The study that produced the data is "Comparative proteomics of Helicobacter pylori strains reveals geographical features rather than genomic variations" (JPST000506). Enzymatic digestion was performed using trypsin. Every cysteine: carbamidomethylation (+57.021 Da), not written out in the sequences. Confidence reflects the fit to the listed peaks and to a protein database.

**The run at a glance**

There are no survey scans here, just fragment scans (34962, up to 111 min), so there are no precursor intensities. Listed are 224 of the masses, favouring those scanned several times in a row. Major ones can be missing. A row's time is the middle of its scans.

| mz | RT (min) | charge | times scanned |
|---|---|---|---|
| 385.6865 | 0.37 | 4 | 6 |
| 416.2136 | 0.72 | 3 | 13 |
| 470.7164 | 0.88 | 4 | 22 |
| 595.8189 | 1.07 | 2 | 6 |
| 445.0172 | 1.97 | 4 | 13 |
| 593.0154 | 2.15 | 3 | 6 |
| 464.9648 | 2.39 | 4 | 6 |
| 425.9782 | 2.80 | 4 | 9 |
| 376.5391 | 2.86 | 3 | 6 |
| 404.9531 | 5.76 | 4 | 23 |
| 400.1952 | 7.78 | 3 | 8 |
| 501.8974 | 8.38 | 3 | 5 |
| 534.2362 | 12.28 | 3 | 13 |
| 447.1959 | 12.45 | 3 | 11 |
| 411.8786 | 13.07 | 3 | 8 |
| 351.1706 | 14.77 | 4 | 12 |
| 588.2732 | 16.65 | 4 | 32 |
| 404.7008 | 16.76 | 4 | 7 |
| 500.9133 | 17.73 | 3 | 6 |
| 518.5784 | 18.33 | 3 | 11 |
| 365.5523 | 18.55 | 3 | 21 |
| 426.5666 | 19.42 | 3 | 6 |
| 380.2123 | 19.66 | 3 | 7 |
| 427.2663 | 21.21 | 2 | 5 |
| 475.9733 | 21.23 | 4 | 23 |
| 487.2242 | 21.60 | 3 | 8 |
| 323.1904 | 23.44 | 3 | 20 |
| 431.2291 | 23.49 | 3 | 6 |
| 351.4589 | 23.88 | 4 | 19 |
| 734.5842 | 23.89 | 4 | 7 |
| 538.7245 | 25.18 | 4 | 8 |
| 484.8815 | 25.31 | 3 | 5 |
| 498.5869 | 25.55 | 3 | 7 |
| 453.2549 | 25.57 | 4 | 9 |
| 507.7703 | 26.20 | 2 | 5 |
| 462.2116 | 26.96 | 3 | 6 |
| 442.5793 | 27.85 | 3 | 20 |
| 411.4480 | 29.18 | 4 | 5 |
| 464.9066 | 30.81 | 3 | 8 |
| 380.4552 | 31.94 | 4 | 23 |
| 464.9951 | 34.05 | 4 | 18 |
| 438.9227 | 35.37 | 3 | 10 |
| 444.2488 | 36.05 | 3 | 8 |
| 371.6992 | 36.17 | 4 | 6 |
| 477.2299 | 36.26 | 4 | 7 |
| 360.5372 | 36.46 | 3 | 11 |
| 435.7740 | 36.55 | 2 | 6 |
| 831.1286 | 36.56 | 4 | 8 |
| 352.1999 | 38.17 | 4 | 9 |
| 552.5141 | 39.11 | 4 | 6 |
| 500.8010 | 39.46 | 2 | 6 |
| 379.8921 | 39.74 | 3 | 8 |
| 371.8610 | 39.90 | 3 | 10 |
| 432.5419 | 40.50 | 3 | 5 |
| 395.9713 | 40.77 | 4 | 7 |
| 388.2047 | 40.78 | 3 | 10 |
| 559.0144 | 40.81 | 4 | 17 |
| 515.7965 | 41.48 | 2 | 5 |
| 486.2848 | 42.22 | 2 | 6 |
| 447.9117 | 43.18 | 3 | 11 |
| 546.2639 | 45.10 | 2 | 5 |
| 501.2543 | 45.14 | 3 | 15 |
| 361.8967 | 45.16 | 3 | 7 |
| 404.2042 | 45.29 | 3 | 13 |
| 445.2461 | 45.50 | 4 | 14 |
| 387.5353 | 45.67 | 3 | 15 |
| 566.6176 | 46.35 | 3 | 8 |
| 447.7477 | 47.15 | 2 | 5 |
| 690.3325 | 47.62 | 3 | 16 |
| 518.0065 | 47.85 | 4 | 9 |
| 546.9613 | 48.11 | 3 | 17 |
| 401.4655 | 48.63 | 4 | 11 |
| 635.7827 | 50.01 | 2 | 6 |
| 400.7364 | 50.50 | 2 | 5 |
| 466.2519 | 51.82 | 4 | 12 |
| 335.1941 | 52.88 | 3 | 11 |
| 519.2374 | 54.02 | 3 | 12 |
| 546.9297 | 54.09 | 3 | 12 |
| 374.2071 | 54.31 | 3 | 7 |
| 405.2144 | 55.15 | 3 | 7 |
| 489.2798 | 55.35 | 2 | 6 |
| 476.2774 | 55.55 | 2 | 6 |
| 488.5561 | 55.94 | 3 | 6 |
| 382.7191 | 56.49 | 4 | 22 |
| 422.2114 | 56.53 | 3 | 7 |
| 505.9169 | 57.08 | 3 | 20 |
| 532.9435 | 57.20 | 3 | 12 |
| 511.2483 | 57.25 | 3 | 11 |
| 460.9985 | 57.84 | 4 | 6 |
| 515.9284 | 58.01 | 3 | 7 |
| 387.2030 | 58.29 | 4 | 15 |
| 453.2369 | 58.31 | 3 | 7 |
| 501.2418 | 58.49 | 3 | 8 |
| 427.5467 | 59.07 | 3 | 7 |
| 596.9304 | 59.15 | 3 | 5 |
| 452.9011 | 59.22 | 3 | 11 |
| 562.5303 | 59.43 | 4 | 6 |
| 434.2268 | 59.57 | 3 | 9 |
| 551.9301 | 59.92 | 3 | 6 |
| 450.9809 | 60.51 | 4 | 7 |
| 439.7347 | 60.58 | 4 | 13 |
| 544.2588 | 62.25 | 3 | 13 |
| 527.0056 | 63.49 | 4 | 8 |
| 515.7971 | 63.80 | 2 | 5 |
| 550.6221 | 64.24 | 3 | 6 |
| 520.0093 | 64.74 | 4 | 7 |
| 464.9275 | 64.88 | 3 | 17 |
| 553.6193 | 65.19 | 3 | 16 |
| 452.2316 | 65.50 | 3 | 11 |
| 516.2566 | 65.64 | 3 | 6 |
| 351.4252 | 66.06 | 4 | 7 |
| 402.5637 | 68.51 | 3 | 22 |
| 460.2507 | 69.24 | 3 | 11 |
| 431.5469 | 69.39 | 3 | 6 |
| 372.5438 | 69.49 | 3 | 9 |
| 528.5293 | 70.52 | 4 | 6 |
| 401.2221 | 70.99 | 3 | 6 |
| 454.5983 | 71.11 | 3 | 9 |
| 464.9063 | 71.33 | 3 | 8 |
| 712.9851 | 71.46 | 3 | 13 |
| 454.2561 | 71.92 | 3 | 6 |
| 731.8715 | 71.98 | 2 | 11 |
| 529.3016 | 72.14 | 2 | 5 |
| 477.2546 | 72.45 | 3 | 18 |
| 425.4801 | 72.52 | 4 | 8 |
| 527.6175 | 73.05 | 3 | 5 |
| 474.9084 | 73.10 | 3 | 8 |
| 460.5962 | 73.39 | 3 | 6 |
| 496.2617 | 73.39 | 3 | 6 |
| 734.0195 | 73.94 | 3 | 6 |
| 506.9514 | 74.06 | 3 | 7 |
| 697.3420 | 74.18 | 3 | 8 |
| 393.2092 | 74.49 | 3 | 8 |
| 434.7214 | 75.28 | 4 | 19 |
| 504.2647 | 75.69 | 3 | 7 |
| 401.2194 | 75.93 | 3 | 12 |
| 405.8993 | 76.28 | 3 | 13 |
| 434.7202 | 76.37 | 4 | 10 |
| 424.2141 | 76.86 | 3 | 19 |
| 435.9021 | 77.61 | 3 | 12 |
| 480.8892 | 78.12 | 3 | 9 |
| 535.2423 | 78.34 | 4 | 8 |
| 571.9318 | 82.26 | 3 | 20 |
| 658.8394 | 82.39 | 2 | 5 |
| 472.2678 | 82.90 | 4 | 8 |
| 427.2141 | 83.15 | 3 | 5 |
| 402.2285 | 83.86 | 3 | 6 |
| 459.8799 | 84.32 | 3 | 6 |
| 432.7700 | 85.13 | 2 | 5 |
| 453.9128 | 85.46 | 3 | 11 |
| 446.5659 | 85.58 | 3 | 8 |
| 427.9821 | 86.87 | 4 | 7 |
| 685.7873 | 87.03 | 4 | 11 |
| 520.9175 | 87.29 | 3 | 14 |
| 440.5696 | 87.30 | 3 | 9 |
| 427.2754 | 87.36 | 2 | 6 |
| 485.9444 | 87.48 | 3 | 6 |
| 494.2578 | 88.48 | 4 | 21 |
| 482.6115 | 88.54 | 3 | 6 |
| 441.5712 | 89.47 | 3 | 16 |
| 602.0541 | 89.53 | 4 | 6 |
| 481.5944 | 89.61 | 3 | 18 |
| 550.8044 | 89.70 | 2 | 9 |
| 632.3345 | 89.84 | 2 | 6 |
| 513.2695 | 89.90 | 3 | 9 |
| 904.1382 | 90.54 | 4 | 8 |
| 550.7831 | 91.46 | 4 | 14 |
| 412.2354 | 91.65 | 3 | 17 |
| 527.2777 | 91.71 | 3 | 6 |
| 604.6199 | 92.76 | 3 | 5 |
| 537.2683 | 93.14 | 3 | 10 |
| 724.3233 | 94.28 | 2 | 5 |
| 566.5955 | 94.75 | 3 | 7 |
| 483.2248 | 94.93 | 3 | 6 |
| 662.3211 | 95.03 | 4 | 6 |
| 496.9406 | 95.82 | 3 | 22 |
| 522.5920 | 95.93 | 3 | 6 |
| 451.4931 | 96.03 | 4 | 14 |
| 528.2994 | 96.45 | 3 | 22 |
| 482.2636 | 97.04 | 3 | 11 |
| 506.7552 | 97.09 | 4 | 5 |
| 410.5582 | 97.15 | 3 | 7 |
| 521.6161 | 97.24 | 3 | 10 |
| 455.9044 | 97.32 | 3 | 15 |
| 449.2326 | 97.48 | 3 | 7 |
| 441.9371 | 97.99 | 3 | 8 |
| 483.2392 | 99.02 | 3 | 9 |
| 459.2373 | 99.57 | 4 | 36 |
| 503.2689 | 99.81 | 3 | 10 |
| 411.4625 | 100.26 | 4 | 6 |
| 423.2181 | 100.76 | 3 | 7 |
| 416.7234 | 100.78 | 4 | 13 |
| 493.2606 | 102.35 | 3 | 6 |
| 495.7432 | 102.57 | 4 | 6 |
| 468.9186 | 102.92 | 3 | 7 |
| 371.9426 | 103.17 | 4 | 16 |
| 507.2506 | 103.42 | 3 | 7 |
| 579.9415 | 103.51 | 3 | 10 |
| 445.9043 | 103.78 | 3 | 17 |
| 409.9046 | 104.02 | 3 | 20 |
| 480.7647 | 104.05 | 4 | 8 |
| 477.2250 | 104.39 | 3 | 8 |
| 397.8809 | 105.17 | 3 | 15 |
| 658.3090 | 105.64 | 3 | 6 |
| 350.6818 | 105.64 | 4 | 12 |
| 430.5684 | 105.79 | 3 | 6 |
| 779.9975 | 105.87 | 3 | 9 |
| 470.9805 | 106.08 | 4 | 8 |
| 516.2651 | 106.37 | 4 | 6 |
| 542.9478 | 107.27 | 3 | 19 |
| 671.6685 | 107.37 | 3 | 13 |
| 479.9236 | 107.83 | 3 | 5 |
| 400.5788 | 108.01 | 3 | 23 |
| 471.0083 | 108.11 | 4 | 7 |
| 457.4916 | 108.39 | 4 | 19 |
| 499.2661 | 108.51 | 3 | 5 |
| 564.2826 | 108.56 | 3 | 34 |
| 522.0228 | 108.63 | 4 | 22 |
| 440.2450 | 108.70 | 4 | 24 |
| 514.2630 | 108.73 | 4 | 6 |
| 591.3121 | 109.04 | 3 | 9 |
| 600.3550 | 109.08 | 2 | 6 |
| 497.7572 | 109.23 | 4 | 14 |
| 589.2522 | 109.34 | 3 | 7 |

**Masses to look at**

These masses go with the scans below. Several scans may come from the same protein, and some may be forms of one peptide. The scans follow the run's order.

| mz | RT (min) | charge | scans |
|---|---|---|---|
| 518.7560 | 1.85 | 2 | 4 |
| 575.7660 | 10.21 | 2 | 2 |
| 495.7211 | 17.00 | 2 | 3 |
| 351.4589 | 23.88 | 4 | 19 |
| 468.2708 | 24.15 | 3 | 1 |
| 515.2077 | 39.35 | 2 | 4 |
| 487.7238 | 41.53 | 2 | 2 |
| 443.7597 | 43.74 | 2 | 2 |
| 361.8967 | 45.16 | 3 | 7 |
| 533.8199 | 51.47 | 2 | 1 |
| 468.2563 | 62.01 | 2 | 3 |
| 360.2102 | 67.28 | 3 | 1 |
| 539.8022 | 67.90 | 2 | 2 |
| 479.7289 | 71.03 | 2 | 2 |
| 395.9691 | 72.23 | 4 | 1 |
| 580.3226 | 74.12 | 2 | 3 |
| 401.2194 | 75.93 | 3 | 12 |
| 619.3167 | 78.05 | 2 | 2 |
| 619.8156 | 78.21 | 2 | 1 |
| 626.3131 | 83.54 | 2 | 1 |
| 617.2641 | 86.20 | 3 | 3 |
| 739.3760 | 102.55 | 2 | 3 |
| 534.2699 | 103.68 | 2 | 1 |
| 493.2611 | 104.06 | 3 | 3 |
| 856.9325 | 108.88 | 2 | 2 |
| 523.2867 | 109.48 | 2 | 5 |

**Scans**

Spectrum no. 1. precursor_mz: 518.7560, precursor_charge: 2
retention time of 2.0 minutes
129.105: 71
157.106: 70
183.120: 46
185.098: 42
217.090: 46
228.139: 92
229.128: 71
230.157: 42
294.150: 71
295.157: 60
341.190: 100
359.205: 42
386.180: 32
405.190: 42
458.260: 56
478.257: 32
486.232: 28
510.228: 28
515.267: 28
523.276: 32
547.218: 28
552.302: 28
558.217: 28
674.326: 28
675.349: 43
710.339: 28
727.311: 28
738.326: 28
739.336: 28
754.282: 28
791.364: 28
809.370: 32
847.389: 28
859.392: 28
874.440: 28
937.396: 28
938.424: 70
ID: none found

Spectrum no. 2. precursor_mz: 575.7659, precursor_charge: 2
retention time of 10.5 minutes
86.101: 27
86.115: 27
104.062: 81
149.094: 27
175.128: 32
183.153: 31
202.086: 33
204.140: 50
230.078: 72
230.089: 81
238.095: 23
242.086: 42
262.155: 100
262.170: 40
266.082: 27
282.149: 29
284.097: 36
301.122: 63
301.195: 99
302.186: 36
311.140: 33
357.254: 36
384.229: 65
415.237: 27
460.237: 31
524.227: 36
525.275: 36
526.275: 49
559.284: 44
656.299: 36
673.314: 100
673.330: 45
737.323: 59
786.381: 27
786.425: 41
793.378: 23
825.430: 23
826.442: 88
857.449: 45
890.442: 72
ID: NDAINVM[Oxidation]DSR (90%)
Source protein: Band 7 domain-containing protein (BIZ48_00650, A0A024C3S1)
Annotated peaks: 262.155 is y2 +SR, 737.323 is y6, 230.078 is b2 +ND, 559.284 is y5-CH4SO, 673.330 is y6-CH4SO, 857.449 is y8-CH4SO, 202.086 is a2

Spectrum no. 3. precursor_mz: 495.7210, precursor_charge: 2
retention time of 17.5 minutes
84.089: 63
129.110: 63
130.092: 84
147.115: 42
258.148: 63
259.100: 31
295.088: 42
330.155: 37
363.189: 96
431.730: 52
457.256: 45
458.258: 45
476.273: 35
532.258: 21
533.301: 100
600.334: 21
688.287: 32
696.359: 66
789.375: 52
ID: M[Oxidation]M[Oxidation]YGISEK (99%)
Source protein: Small ribosomal subunit protein uS4 (rpsD, Q9ZJT4)
Annotated peaks: 147.115 is y1 +K, 363.189 is y3 +SE, 476.273 is y4 +I, 533.301 is y5 +G, 696.359 is y6 +Y, 258.148 is y2-H2O, 458.258 is y4-H2O

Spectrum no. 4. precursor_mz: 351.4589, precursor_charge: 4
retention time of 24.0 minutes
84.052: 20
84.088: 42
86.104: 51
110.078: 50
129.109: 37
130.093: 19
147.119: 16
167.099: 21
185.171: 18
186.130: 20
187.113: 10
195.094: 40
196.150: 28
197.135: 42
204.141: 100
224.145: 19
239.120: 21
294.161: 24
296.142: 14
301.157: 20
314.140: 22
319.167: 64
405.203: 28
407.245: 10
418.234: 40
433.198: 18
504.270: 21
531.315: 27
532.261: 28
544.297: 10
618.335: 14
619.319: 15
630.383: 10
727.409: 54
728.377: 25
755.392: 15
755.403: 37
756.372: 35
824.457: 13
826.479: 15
ID: QLVTHGHVLVDGK (90%)
Source protein: Small ribosomal subunit protein uS4 (rpsD, Q9ZJT4)
Annotated peaks: 319.167 is y3 +DGK, 418.234 is y4 +V, 531.315 is y5 +L, 630.383 is y6 +V, 824.457 is y8 +GH, 618.335 is b6-H2O, 619.319 is b6-NH3, 755.392 is b7-H2O, 756.372 is b7-NH3, 433.198 is internal THGH

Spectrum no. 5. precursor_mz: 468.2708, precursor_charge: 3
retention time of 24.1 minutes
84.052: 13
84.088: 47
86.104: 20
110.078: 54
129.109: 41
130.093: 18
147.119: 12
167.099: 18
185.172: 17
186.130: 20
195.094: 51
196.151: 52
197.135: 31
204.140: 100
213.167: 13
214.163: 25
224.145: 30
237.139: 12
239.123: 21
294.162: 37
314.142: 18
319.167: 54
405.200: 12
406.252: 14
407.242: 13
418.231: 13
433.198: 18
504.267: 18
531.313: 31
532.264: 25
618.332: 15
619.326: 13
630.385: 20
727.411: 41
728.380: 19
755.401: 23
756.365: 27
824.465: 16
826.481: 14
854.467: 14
Same neutral mass as scan 4, at another charge and at about the same time. The peaks in common include scan 4's y4, y5, y6 and y8.
ID: QLVTHGHVLVDGK (90%)
Source protein: Small ribosomal subunit protein uS4 (rpsD, Q9ZJT4)
Annotated peaks: 418.231 is y4, 531.313 is y5 +L, 630.385 is y6 +V, 824.465 is y8 +GH, 618.332 is b6-H2O, 619.326 is b6-NH3, 755.401 is b7-H2O, 854.467 is b8-H2O, 407.242 is internal GHVL, 433.198 is internal THGH

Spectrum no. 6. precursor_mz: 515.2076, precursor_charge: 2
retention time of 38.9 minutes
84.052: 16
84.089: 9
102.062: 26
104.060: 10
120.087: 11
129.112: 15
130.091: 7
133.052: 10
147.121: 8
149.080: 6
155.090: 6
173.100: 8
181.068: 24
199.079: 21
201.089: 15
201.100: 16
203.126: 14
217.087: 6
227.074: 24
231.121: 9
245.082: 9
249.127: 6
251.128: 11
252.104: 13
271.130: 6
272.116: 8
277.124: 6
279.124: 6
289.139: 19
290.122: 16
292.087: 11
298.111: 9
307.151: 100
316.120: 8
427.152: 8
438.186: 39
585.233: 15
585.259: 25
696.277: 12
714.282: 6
ID: EDAEFMCK (90%)
Source protein: Urease accessory protein UreG (ureG, Q9ZMZ7)
Annotated peaks: 438.186 is y3 +MCK, 585.259 is y4 +F, 714.282 is y5 +E, 316.120 is b3 +EDA, 290.122 is y2-NH3, 696.277 is y5-H2O, 427.152 is b4-H2O

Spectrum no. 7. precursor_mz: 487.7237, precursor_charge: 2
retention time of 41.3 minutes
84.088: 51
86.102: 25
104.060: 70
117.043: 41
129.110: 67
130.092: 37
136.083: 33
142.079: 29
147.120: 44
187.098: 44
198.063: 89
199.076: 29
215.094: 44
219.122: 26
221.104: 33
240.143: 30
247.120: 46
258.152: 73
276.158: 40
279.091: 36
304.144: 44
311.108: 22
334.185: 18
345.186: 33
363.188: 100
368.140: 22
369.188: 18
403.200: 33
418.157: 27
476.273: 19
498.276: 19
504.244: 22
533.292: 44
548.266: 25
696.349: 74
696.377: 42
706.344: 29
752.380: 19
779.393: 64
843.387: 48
Against scan 3, this peptide measures about 15.99 Da lighter. The peaks in common include that scan's y3, y4, y5 and y6.
ID: MM[Oxidation]YGISEK (80%); or M[Oxidation]MYGISEK (20%)
These differ only in where the modification sits.
Source protein: Small ribosomal subunit protein uS4 (rpsD, Q9ZJT4)
Annotated peaks (best match): 276.158 is y2 +EK, 363.188 is y3 +S, 476.273 is y4 +I, 533.292 is y5 +G, 696.349 is y6 +Y, 843.387 is y7 +M[Oxidation], 779.393 is y7-CH4SO

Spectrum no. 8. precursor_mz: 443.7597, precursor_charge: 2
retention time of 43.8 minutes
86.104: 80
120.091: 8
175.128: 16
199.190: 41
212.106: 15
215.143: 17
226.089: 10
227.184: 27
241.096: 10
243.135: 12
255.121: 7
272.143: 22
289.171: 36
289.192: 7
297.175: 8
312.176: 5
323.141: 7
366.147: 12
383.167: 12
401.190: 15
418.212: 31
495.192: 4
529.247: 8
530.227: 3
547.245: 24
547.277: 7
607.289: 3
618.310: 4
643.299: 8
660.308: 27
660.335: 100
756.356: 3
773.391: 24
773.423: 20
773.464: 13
ID: ILLEENR (98%)
Source protein: Uncharacterized protein (B0X56_02580, A0ABD6QXZ3)
Annotated peaks: 418.212 is y3 +ENR, 547.245 is y4 +E, 660.335 is y5 +L, 773.423 is y6 +L, 529.247 is y4-H2O, 530.227 is y4-NH3, 643.299 is y5-NH3

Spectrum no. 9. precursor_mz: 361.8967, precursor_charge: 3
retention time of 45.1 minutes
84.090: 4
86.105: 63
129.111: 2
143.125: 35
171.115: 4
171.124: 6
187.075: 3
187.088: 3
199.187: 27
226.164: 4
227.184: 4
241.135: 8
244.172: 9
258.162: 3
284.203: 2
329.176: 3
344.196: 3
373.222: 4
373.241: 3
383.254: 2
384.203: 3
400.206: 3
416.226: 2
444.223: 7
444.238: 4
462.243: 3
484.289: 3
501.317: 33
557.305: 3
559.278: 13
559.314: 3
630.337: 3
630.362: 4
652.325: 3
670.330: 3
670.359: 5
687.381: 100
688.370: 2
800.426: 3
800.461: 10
ID: GILIGETRPK (99%)
Source protein: Polymer-forming cytoskeletal family protein (CV728_08170, A0A2T6VND7)
Annotated peaks: 501.317 is y4, 630.362 is y5 +E, 687.381 is y6 +G, 344.196 is y6++, 800.461 is y7 +I, 171.115 is b2 +GI, 284.203 is b3 +L, 484.289 is y4-NH3, 670.359 is y6-NH3, 444.223 is internal GETR

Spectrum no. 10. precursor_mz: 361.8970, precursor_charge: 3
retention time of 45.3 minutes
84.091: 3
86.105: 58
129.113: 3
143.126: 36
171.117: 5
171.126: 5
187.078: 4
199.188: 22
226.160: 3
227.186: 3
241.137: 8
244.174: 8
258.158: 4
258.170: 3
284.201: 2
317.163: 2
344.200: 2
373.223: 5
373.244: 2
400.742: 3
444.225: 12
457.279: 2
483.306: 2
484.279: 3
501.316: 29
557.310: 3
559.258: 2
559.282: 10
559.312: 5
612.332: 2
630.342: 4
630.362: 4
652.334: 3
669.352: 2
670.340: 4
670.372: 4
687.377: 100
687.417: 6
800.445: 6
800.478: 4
The same precursor as scan 9 and at about the same time. Recurring here: that scan's b2, b3, y4, y5, y6, y6++ and y7.
ID: GILIGETRPK (99%)
Source protein: Polymer-forming cytoskeletal family protein (CV728_08170, A0A2T6VND7)
Annotated peaks: 501.316 is y4, 630.362 is y5 +E, 687.377 is y6 +G, 344.200 is y6++, 800.478 is y7 +I, 400.742 is y7++, 457.279 is y8++ +L, 171.117 is b2 +GI, 284.201 is b3 +L, 483.306 is y4-H2O, 484.279 is y4-NH3, 670.340 is y6-NH3, 444.225 is internal GETR, 129.113 is imm. R

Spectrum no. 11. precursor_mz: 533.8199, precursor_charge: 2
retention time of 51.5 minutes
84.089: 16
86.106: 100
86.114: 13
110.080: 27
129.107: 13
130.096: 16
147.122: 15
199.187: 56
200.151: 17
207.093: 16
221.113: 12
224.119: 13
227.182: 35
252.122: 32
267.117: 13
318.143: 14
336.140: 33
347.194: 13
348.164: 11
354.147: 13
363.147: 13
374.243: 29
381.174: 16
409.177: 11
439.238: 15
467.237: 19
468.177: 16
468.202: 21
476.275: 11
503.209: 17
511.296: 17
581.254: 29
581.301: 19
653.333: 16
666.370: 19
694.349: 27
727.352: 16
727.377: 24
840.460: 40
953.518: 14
ID: ILLSEHNIK (90%)
Source protein: Flavin-dependent thymidylate synthase (thyX, O26061)
Annotated peaks: 374.243 is y3 +NIK, 511.296 is y4 +H, 727.377 is y6 +SE, 840.460 is y7 +L, 347.194 is b6++

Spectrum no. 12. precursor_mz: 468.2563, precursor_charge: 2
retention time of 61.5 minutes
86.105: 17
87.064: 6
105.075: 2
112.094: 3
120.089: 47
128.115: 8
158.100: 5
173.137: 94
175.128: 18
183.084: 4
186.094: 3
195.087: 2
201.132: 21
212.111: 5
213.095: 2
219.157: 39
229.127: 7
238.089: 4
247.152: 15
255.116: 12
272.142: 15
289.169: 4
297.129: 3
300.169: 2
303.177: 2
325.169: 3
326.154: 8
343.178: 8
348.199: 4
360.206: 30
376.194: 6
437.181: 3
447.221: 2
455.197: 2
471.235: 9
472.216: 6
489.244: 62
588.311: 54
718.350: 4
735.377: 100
ID: SIFVEANR (99%)
Source protein: Small ribosomal subunit protein uS4 (rpsD, Q9ZJT4)
Annotated peaks: 360.206 is y3 +ANR, 489.244 is y4 +E, 588.311 is y5 +V, 735.377 is y6 +F, 343.178 is y3-NH3, 471.235 is y4-H2O, 472.216 is y4-NH3, 718.350 is y6-NH3, 447.221 is internal FVEA

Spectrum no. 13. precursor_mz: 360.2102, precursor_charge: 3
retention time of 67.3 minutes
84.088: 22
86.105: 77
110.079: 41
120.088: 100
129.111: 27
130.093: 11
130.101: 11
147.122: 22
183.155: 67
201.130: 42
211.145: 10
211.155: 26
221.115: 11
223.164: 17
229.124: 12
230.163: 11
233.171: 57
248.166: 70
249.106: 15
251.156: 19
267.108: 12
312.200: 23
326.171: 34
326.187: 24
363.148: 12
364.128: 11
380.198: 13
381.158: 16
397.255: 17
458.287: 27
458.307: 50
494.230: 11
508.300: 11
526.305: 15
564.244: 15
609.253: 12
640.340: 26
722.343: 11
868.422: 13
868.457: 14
ID: PIDLNEHLK (90%)
Source protein: Band 7 domain-containing protein (BIZ48_00650, A0A024C3S1)
Annotated peaks: 397.255 is y3 +HLK, 526.305 is y4 +E, 640.340 is y5 +N, 868.457 is y7 +DL, 211.145 is b2 +PI, 326.171 is b3 +D

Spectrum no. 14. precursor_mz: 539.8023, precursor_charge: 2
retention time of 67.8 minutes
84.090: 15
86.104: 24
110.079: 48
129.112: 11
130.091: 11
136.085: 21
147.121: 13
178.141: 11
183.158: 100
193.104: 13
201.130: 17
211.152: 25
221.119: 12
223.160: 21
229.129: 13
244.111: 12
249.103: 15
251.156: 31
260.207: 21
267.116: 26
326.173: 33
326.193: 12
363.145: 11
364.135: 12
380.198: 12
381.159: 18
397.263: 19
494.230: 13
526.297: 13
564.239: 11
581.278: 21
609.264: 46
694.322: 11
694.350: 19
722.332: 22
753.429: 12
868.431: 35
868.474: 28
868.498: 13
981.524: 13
Same neutral mass as scan 13, at another charge. Recurring here: that scan's b3, y3 and y4.
ID: PIDLNEHLK (90%)
Source protein: Band 7 domain-containing protein (BIZ48_00650, A0A024C3S1)
Annotated peaks: 397.263 is y3 +HLK, 526.297 is y4 +E, 753.429 is y6 +LN, 981.524 is y8 +ID, 326.173 is b3 +PID

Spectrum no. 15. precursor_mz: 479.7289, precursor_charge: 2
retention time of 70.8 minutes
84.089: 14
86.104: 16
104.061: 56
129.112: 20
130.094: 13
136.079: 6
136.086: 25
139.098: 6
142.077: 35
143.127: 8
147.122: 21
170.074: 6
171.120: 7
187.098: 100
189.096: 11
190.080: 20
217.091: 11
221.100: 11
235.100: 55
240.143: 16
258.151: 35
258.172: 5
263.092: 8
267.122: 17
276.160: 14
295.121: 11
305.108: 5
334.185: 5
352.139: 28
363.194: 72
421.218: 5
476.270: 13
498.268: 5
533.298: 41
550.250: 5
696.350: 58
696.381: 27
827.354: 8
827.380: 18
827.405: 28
Against scan 3, the neutral mass is about 31.98 Da lighter. The peaks in common include that scan's y3, y4, y5 and y6.
ID: MMYGISEK (99%)
Source protein: Small ribosomal subunit protein uS4 (rpsD, Q9ZJT4)
Annotated peaks: 276.160 is y2 +EK, 363.194 is y3 +S, 476.270 is y4 +I, 533.298 is y5 +G, 696.350 is y6 +Y, 827.405 is y7 +M, 263.092 is b2 +MM, 258.151 is y2-H2O, 235.100 is a2, 352.139 is internal MYG, 136.079 is imm. Y

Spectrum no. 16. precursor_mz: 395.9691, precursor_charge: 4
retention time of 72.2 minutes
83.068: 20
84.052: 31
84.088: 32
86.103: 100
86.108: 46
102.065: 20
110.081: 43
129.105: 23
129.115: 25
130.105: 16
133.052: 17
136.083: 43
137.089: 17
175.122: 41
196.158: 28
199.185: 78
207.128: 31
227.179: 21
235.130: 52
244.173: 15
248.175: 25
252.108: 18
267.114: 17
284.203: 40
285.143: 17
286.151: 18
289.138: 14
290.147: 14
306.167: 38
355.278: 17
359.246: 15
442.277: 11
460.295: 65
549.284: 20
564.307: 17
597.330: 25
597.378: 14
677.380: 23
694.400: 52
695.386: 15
ID: IIGVETGGCPHTAIR (90%)
Source protein: Urease accessory protein UreG (ureG, Q9ZMZ7)
Annotated peaks: 175.122 is y1 +R, 359.246 is y3 +AI, 460.295 is y4 +T, 694.400 is y6 +PH, 227.179 is b2 +II, 284.203 is b3 +G, 677.380 is y6-NH3, 199.185 is a2, 129.115 is imm. R

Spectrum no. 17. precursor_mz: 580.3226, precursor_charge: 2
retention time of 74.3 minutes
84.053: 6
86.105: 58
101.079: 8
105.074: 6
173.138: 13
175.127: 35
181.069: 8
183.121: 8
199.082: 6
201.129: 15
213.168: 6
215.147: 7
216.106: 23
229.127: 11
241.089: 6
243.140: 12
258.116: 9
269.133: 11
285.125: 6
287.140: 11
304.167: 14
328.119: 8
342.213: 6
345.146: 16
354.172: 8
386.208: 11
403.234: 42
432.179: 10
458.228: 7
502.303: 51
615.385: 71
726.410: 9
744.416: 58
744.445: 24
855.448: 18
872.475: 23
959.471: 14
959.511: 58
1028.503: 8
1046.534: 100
ID: ISSQELVVER (99%)
Source protein: Polymer-forming cytoskeletal family protein (CV728_08170, A0A2T6VND7)
Annotated peaks: 304.167 is y2 +ER, 403.234 is y3 +V, 502.303 is y4 +V, 615.385 is y5 +L, 744.416 is y6 +E, 872.475 is y7 +Q, 959.511 is y8 +S, 1046.534 is y9 +S, 287.140 is y2-NH3, 386.208 is y3-NH3, 726.410 is y6-H2O, 855.448 is y7-NH3, 458.228 is internal SQEL

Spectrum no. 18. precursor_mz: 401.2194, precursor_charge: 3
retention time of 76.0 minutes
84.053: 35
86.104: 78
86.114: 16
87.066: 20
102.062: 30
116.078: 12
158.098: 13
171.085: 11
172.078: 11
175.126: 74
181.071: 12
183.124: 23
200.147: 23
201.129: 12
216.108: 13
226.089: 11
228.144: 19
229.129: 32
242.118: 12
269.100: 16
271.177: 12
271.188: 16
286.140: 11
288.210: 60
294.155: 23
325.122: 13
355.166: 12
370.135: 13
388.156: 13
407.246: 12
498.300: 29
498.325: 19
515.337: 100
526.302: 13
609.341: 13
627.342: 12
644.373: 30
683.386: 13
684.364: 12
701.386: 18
ID: LDGNTGENLIR (90%)
Source protein: Small ribosomal subunit protein uS4 (rpsD, Q9ZJT4)
Annotated peaks: 515.337 is y4, 644.373 is y5 +E, 701.386 is y6 +G, 286.140 is b3 +LDG, 271.177 is y2-NH3, 498.300 is y4-NH3, 627.342 is y5-NH3, 683.386 is y6-H2O, 684.364 is y6-NH3

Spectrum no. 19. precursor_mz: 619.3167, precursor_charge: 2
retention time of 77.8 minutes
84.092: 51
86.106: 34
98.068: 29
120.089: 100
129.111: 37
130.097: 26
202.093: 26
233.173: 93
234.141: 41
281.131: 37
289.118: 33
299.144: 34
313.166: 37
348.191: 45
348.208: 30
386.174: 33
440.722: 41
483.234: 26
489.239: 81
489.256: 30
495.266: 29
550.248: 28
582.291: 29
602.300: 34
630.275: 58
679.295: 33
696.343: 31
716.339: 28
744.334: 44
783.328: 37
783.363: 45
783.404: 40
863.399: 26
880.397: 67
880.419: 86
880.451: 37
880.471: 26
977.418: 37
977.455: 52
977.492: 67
ID: FIPPSNSFNSK (99%)
Source protein: Band 7 domain-containing protein (BIZ48_00650, A0A024C3S1)
Annotated peaks: 234.141 is y2 +SK, 348.191 is y3 +N, 495.266 is y4 +F, 582.291 is y5 +S, 696.343 is y6 +N, 783.363 is y7 +S, 880.419 is y8 +P, 977.455 is y9 +P, 489.239 is y9++, 679.295 is y6-NH3, 863.399 is y8-NH3, 289.118 is internal SNS

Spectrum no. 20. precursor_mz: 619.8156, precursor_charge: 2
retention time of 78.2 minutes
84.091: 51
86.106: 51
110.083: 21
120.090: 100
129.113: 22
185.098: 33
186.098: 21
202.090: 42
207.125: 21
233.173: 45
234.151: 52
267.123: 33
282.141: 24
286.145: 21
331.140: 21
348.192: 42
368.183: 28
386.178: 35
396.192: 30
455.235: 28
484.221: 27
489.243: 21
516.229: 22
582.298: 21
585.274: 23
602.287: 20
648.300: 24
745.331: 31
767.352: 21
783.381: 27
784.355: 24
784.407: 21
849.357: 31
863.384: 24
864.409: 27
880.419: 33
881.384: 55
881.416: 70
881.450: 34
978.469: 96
Relative to scan 19, the neutral mass is about 1.00 Da heavier. Recurring here: scan 19's y3 and y5. Shifted by that mass: scan 19's y7 to 784.355, y8 to 881.416, y9 to 978.469.
ID: FIPPSN[Deamidated]SFNSK (90%); or FIPPSNSFNSK as its M+1 isotope (5%)
The 1 Da shift has two readings: isotope or deamidation.
Source protein: Band 7 domain-containing protein (BIZ48_00650, A0A024C3S1)
Annotated peaks (best match): 234.151 is y2 +SK, 348.192 is y3 +N, 582.298 is y5 +SF, 784.355 is y7 +SN[Deamidated], 881.416 is y8 +P, 978.469 is y9 +P

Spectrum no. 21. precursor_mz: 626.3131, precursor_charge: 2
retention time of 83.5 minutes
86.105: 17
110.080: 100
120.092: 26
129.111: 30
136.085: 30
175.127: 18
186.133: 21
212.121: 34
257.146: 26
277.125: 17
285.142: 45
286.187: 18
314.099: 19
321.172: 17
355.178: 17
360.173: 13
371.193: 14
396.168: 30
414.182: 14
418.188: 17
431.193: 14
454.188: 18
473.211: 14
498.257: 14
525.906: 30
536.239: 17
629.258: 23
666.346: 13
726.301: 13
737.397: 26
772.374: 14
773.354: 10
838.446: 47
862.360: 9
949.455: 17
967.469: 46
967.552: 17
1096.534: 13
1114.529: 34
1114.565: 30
ID: HFETALTNYR (99%)
Source protein: Uncharacterized protein (B0X56_02580, A0ABD6QXZ3)
Annotated peaks: 666.346 is y5, 737.397 is y6 +A, 838.446 is y7 +T, 967.469 is y8 +E, 1114.565 is y9 +F, 414.182 is b3 +HFE, 536.239 is y4-NH3, 949.455 is y8-H2O, 1096.534 is y9-H2O, 396.168 is b3-H2O

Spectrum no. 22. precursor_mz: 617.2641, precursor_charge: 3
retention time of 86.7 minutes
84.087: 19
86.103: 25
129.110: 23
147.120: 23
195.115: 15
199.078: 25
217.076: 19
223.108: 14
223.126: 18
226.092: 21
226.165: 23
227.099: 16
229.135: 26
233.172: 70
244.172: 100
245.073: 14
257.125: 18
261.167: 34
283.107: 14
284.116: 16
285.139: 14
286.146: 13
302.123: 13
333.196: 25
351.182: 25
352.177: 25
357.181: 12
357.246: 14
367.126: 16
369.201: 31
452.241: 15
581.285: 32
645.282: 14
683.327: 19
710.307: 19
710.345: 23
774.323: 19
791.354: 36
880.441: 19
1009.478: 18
ID: EDASM[Oxidation]NLEAVEEM[Oxidation]HGR (90%)
Source protein: Urease accessory protein UreG (ureG, Q9ZMZ7)
Annotated peaks: 369.201 is y3 +HGR, 645.282 is y5 +EM[Oxidation], 774.323 is y6 +E, 245.073 is b2 +ED, 352.177 is y3-NH3

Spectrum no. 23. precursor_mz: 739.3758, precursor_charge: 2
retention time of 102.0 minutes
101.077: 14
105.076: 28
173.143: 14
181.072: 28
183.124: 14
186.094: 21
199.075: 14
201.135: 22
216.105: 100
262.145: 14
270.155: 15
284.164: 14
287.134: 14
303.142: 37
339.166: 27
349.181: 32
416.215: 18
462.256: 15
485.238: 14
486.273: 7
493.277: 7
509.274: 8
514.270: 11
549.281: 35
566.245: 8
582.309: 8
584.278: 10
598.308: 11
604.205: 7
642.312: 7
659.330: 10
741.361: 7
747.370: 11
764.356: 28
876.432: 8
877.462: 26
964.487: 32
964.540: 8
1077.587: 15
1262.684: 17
ID: SQANLSISQSLSDK (99%)
Source protein: Band 7 domain-containing protein (BIZ48_00650, A0A024C3S1)
Annotated peaks: 462.256 is y4, 549.281 is y5 +S, 877.462 is y8 +ISQ, 964.487 is y9 +S, 1077.587 is y10 +L, 1262.684 is y12 +AN, 287.134 is b3 +SQA, 514.270 is b5 +NL, 659.330 is y6-H2O, 199.075 is b2-NH3, 584.278 is b6-NH3, 416.215 is internal SISQ

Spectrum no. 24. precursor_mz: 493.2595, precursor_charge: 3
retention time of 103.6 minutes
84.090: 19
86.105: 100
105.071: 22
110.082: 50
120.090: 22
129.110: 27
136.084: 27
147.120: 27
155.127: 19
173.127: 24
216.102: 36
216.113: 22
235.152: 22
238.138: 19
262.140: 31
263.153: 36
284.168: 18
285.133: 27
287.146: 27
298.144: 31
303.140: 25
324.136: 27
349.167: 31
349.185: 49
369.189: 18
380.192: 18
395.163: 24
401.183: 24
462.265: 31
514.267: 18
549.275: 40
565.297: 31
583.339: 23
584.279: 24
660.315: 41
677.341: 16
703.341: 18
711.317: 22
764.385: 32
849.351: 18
ID: SQANLSISQSLSDK (99%)
Source protein: Band 7 domain-containing protein (BIZ48_00650, A0A024C3S1)
Annotated peaks: 262.140 is y2 +DK, 349.167 is y3 +S, 462.265 is y4 +L, 677.341 is y6 +QS, 764.385 is y7 +S, 216.102 is b2 +SQ, 401.183 is b4 +AN, 514.267 is b5 +L, 660.315 is y6-NH3, 584.279 is b6-NH3

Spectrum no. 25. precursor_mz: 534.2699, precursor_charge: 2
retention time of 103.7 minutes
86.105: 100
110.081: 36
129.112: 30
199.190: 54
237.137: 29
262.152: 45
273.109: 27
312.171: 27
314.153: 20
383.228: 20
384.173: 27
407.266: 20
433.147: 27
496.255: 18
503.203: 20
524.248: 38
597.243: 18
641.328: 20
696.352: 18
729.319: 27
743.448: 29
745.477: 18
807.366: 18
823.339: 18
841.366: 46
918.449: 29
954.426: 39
ID: unidentified

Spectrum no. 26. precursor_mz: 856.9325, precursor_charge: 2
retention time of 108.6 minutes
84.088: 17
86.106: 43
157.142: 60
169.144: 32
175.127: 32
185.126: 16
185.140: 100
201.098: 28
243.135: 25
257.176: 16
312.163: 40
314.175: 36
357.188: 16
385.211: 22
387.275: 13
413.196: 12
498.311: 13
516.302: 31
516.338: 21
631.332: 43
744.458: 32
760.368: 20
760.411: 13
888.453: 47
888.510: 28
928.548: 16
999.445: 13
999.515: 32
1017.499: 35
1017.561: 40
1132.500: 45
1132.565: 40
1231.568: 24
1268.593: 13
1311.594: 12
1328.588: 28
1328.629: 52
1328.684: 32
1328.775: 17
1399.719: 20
ID: ALEAPVDEKEDELVR (90%)
Source protein: a variant or close relative of RNA polymerase sigma factor RpoD (rpoD, P55993)
Annotated peaks: 387.275 is y3 +LVR, 1132.565 is y9, 1328.684 is y11 +PV, 1399.719 is y12 +A, 185.126 is b2 +AL, 314.175 is b3 +E, 385.211 is b4 +A, 498.311 is y4-H2O, 999.515 is y8-H2O

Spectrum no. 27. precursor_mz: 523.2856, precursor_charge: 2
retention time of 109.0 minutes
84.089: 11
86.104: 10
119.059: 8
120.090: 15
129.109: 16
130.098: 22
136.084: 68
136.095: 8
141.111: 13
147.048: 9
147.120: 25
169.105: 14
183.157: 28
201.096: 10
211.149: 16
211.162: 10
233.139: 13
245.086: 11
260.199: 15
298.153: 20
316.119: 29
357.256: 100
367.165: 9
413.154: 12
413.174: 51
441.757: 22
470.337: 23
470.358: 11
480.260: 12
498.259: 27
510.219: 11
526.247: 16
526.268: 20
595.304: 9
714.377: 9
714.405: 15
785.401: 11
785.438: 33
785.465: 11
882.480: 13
ID: YPAEDLPIK (99%)
Source protein: Band 7 domain-containing protein (BIZ48_00650, A0A024C3S1)
Annotated peaks: 260.199 is y2 +IK, 357.256 is y3 +P, 470.337 is y4 +L, 714.405 is y6 +ED, 785.438 is y7 +A, 882.480 is y8 +P, 441.757 is y8++

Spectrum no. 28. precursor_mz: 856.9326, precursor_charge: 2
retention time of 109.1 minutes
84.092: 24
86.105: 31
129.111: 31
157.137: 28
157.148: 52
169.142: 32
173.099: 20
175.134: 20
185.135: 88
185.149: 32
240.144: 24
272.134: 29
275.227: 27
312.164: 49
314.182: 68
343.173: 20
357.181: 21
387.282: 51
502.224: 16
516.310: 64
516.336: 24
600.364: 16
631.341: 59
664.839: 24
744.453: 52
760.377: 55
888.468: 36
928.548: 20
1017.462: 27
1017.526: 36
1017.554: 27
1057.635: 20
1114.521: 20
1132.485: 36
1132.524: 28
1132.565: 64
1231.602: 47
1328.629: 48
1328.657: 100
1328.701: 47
ID: ALEAPVDEKEDELVR (99%)
Source protein: a variant or close relative of RNA polymerase sigma factor RpoD (rpoD, P55993)
Annotated peaks: 516.310 is y4, 631.341 is y5 +D, 760.377 is y6 +E, 888.468 is y7 +K, 1017.526 is y8 +E, 1132.565 is y9 +D, 1231.602 is y10 +V, 1328.657 is y11 +P, 664.839 is y11++, 1114.521 is y9-H2O, 157.137 is a2, 129.111 is imm. R

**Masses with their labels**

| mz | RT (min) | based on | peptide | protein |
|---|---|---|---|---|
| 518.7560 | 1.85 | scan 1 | no label | - |
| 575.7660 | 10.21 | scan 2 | NDAINVM[Oxidation]DSR | Band 7 domain-containing protein (A0A024C3S1) |
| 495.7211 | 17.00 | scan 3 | M[Oxidation]M[Oxidation]YGISEK | rpsD |
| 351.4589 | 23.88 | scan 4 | QLVTHGHVLVDGK | rpsD |
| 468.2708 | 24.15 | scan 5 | QLVTHGHVLVDGK | rpsD |
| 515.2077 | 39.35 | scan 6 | EDAEFMCK | ureG |
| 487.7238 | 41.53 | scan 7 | MM[Oxidation]YGISEK (site uncertain) | rpsD |
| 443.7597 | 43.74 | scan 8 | ILLEENR | Uncharacterized protein (A0ABD6QXZ3) |
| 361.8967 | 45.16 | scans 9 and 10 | GILIGETRPK | Polymer-forming cytoskeletal family protein (A0A2T6VND7) |
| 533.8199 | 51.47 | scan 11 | ILLSEHNIK | thyX |
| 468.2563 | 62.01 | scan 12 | SIFVEANR | rpsD |
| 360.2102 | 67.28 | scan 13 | PIDLNEHLK | Band 7 domain-containing protein (A0A024C3S1) |
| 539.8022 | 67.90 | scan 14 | PIDLNEHLK | Band 7 domain-containing protein (A0A024C3S1) |
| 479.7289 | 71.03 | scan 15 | MMYGISEK | rpsD |
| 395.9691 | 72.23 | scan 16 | IIGVETGGCPHTAIR | ureG |
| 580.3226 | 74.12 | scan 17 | ISSQELVVER | Polymer-forming cytoskeletal family protein (A0A2T6VND7) |
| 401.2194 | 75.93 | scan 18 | LDGNTGENLIR | rpsD |
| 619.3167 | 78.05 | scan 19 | FIPPSNSFNSK | Band 7 domain-containing protein (A0A024C3S1) |
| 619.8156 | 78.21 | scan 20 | FIPPSN[Deamidated]SFNSK | Band 7 domain-containing protein (A0A024C3S1) |
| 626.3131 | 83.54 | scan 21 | HFETALTNYR | Uncharacterized protein (A0ABD6QXZ3) |
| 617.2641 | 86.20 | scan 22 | EDASM[Oxidation]NLEAVEEM[Oxidation]HGR | ureG |
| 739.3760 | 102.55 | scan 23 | SQANLSISQSLSDK | Band 7 domain-containing protein (A0A024C3S1) |
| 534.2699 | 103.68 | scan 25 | no label | - |
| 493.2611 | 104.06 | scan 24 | SQANLSISQSLSDK | Band 7 domain-containing protein (A0A024C3S1) |
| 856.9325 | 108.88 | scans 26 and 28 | ALEAPVDEKEDELVR | a variant or close relative of rpoD |
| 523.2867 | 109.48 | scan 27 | YPAEDLPIK | Band 7 domain-containing protein (A0A024C3S1) |

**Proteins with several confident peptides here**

- Scans 2, 13, 14, 19, 20, 23, 24 and 27: 5 peptides of Band 7 domain-containing protein (BIZ48_00650, A0A024C3S1). These scans cover residues 2-10, 30-40, 127-136, 186-194 and 295-308 of its 362 residues.
- Scans 3, 4, 5, 7, 12, 15 and 18: 4 peptides of Small ribosomal subunit protein uS4 (rpsD, Q9ZJT4). These scans cover residues 65-72, 76-94 and 118-130 of its 208 residues.
- Scans 6, 16 and 22: 3 peptides of Urease accessory protein UreG (ureG, Q9ZMZ7). These scans cover residues 42-49 and 58-88 of its 199 residues.
- Scans 8 and 21: 2 peptides of Uncharacterized protein (B0X56_02580, A0ABD6QXZ3). These scans cover residues 52-58 and 69-78 of its 179 residues.
- Scans 9, 10 and 17: 2 peptides of Polymer-forming cytoskeletal family protein (CV728_08170, A0A2T6VND7). These scans cover residues 97-106 and 108-117 of its 136 residues.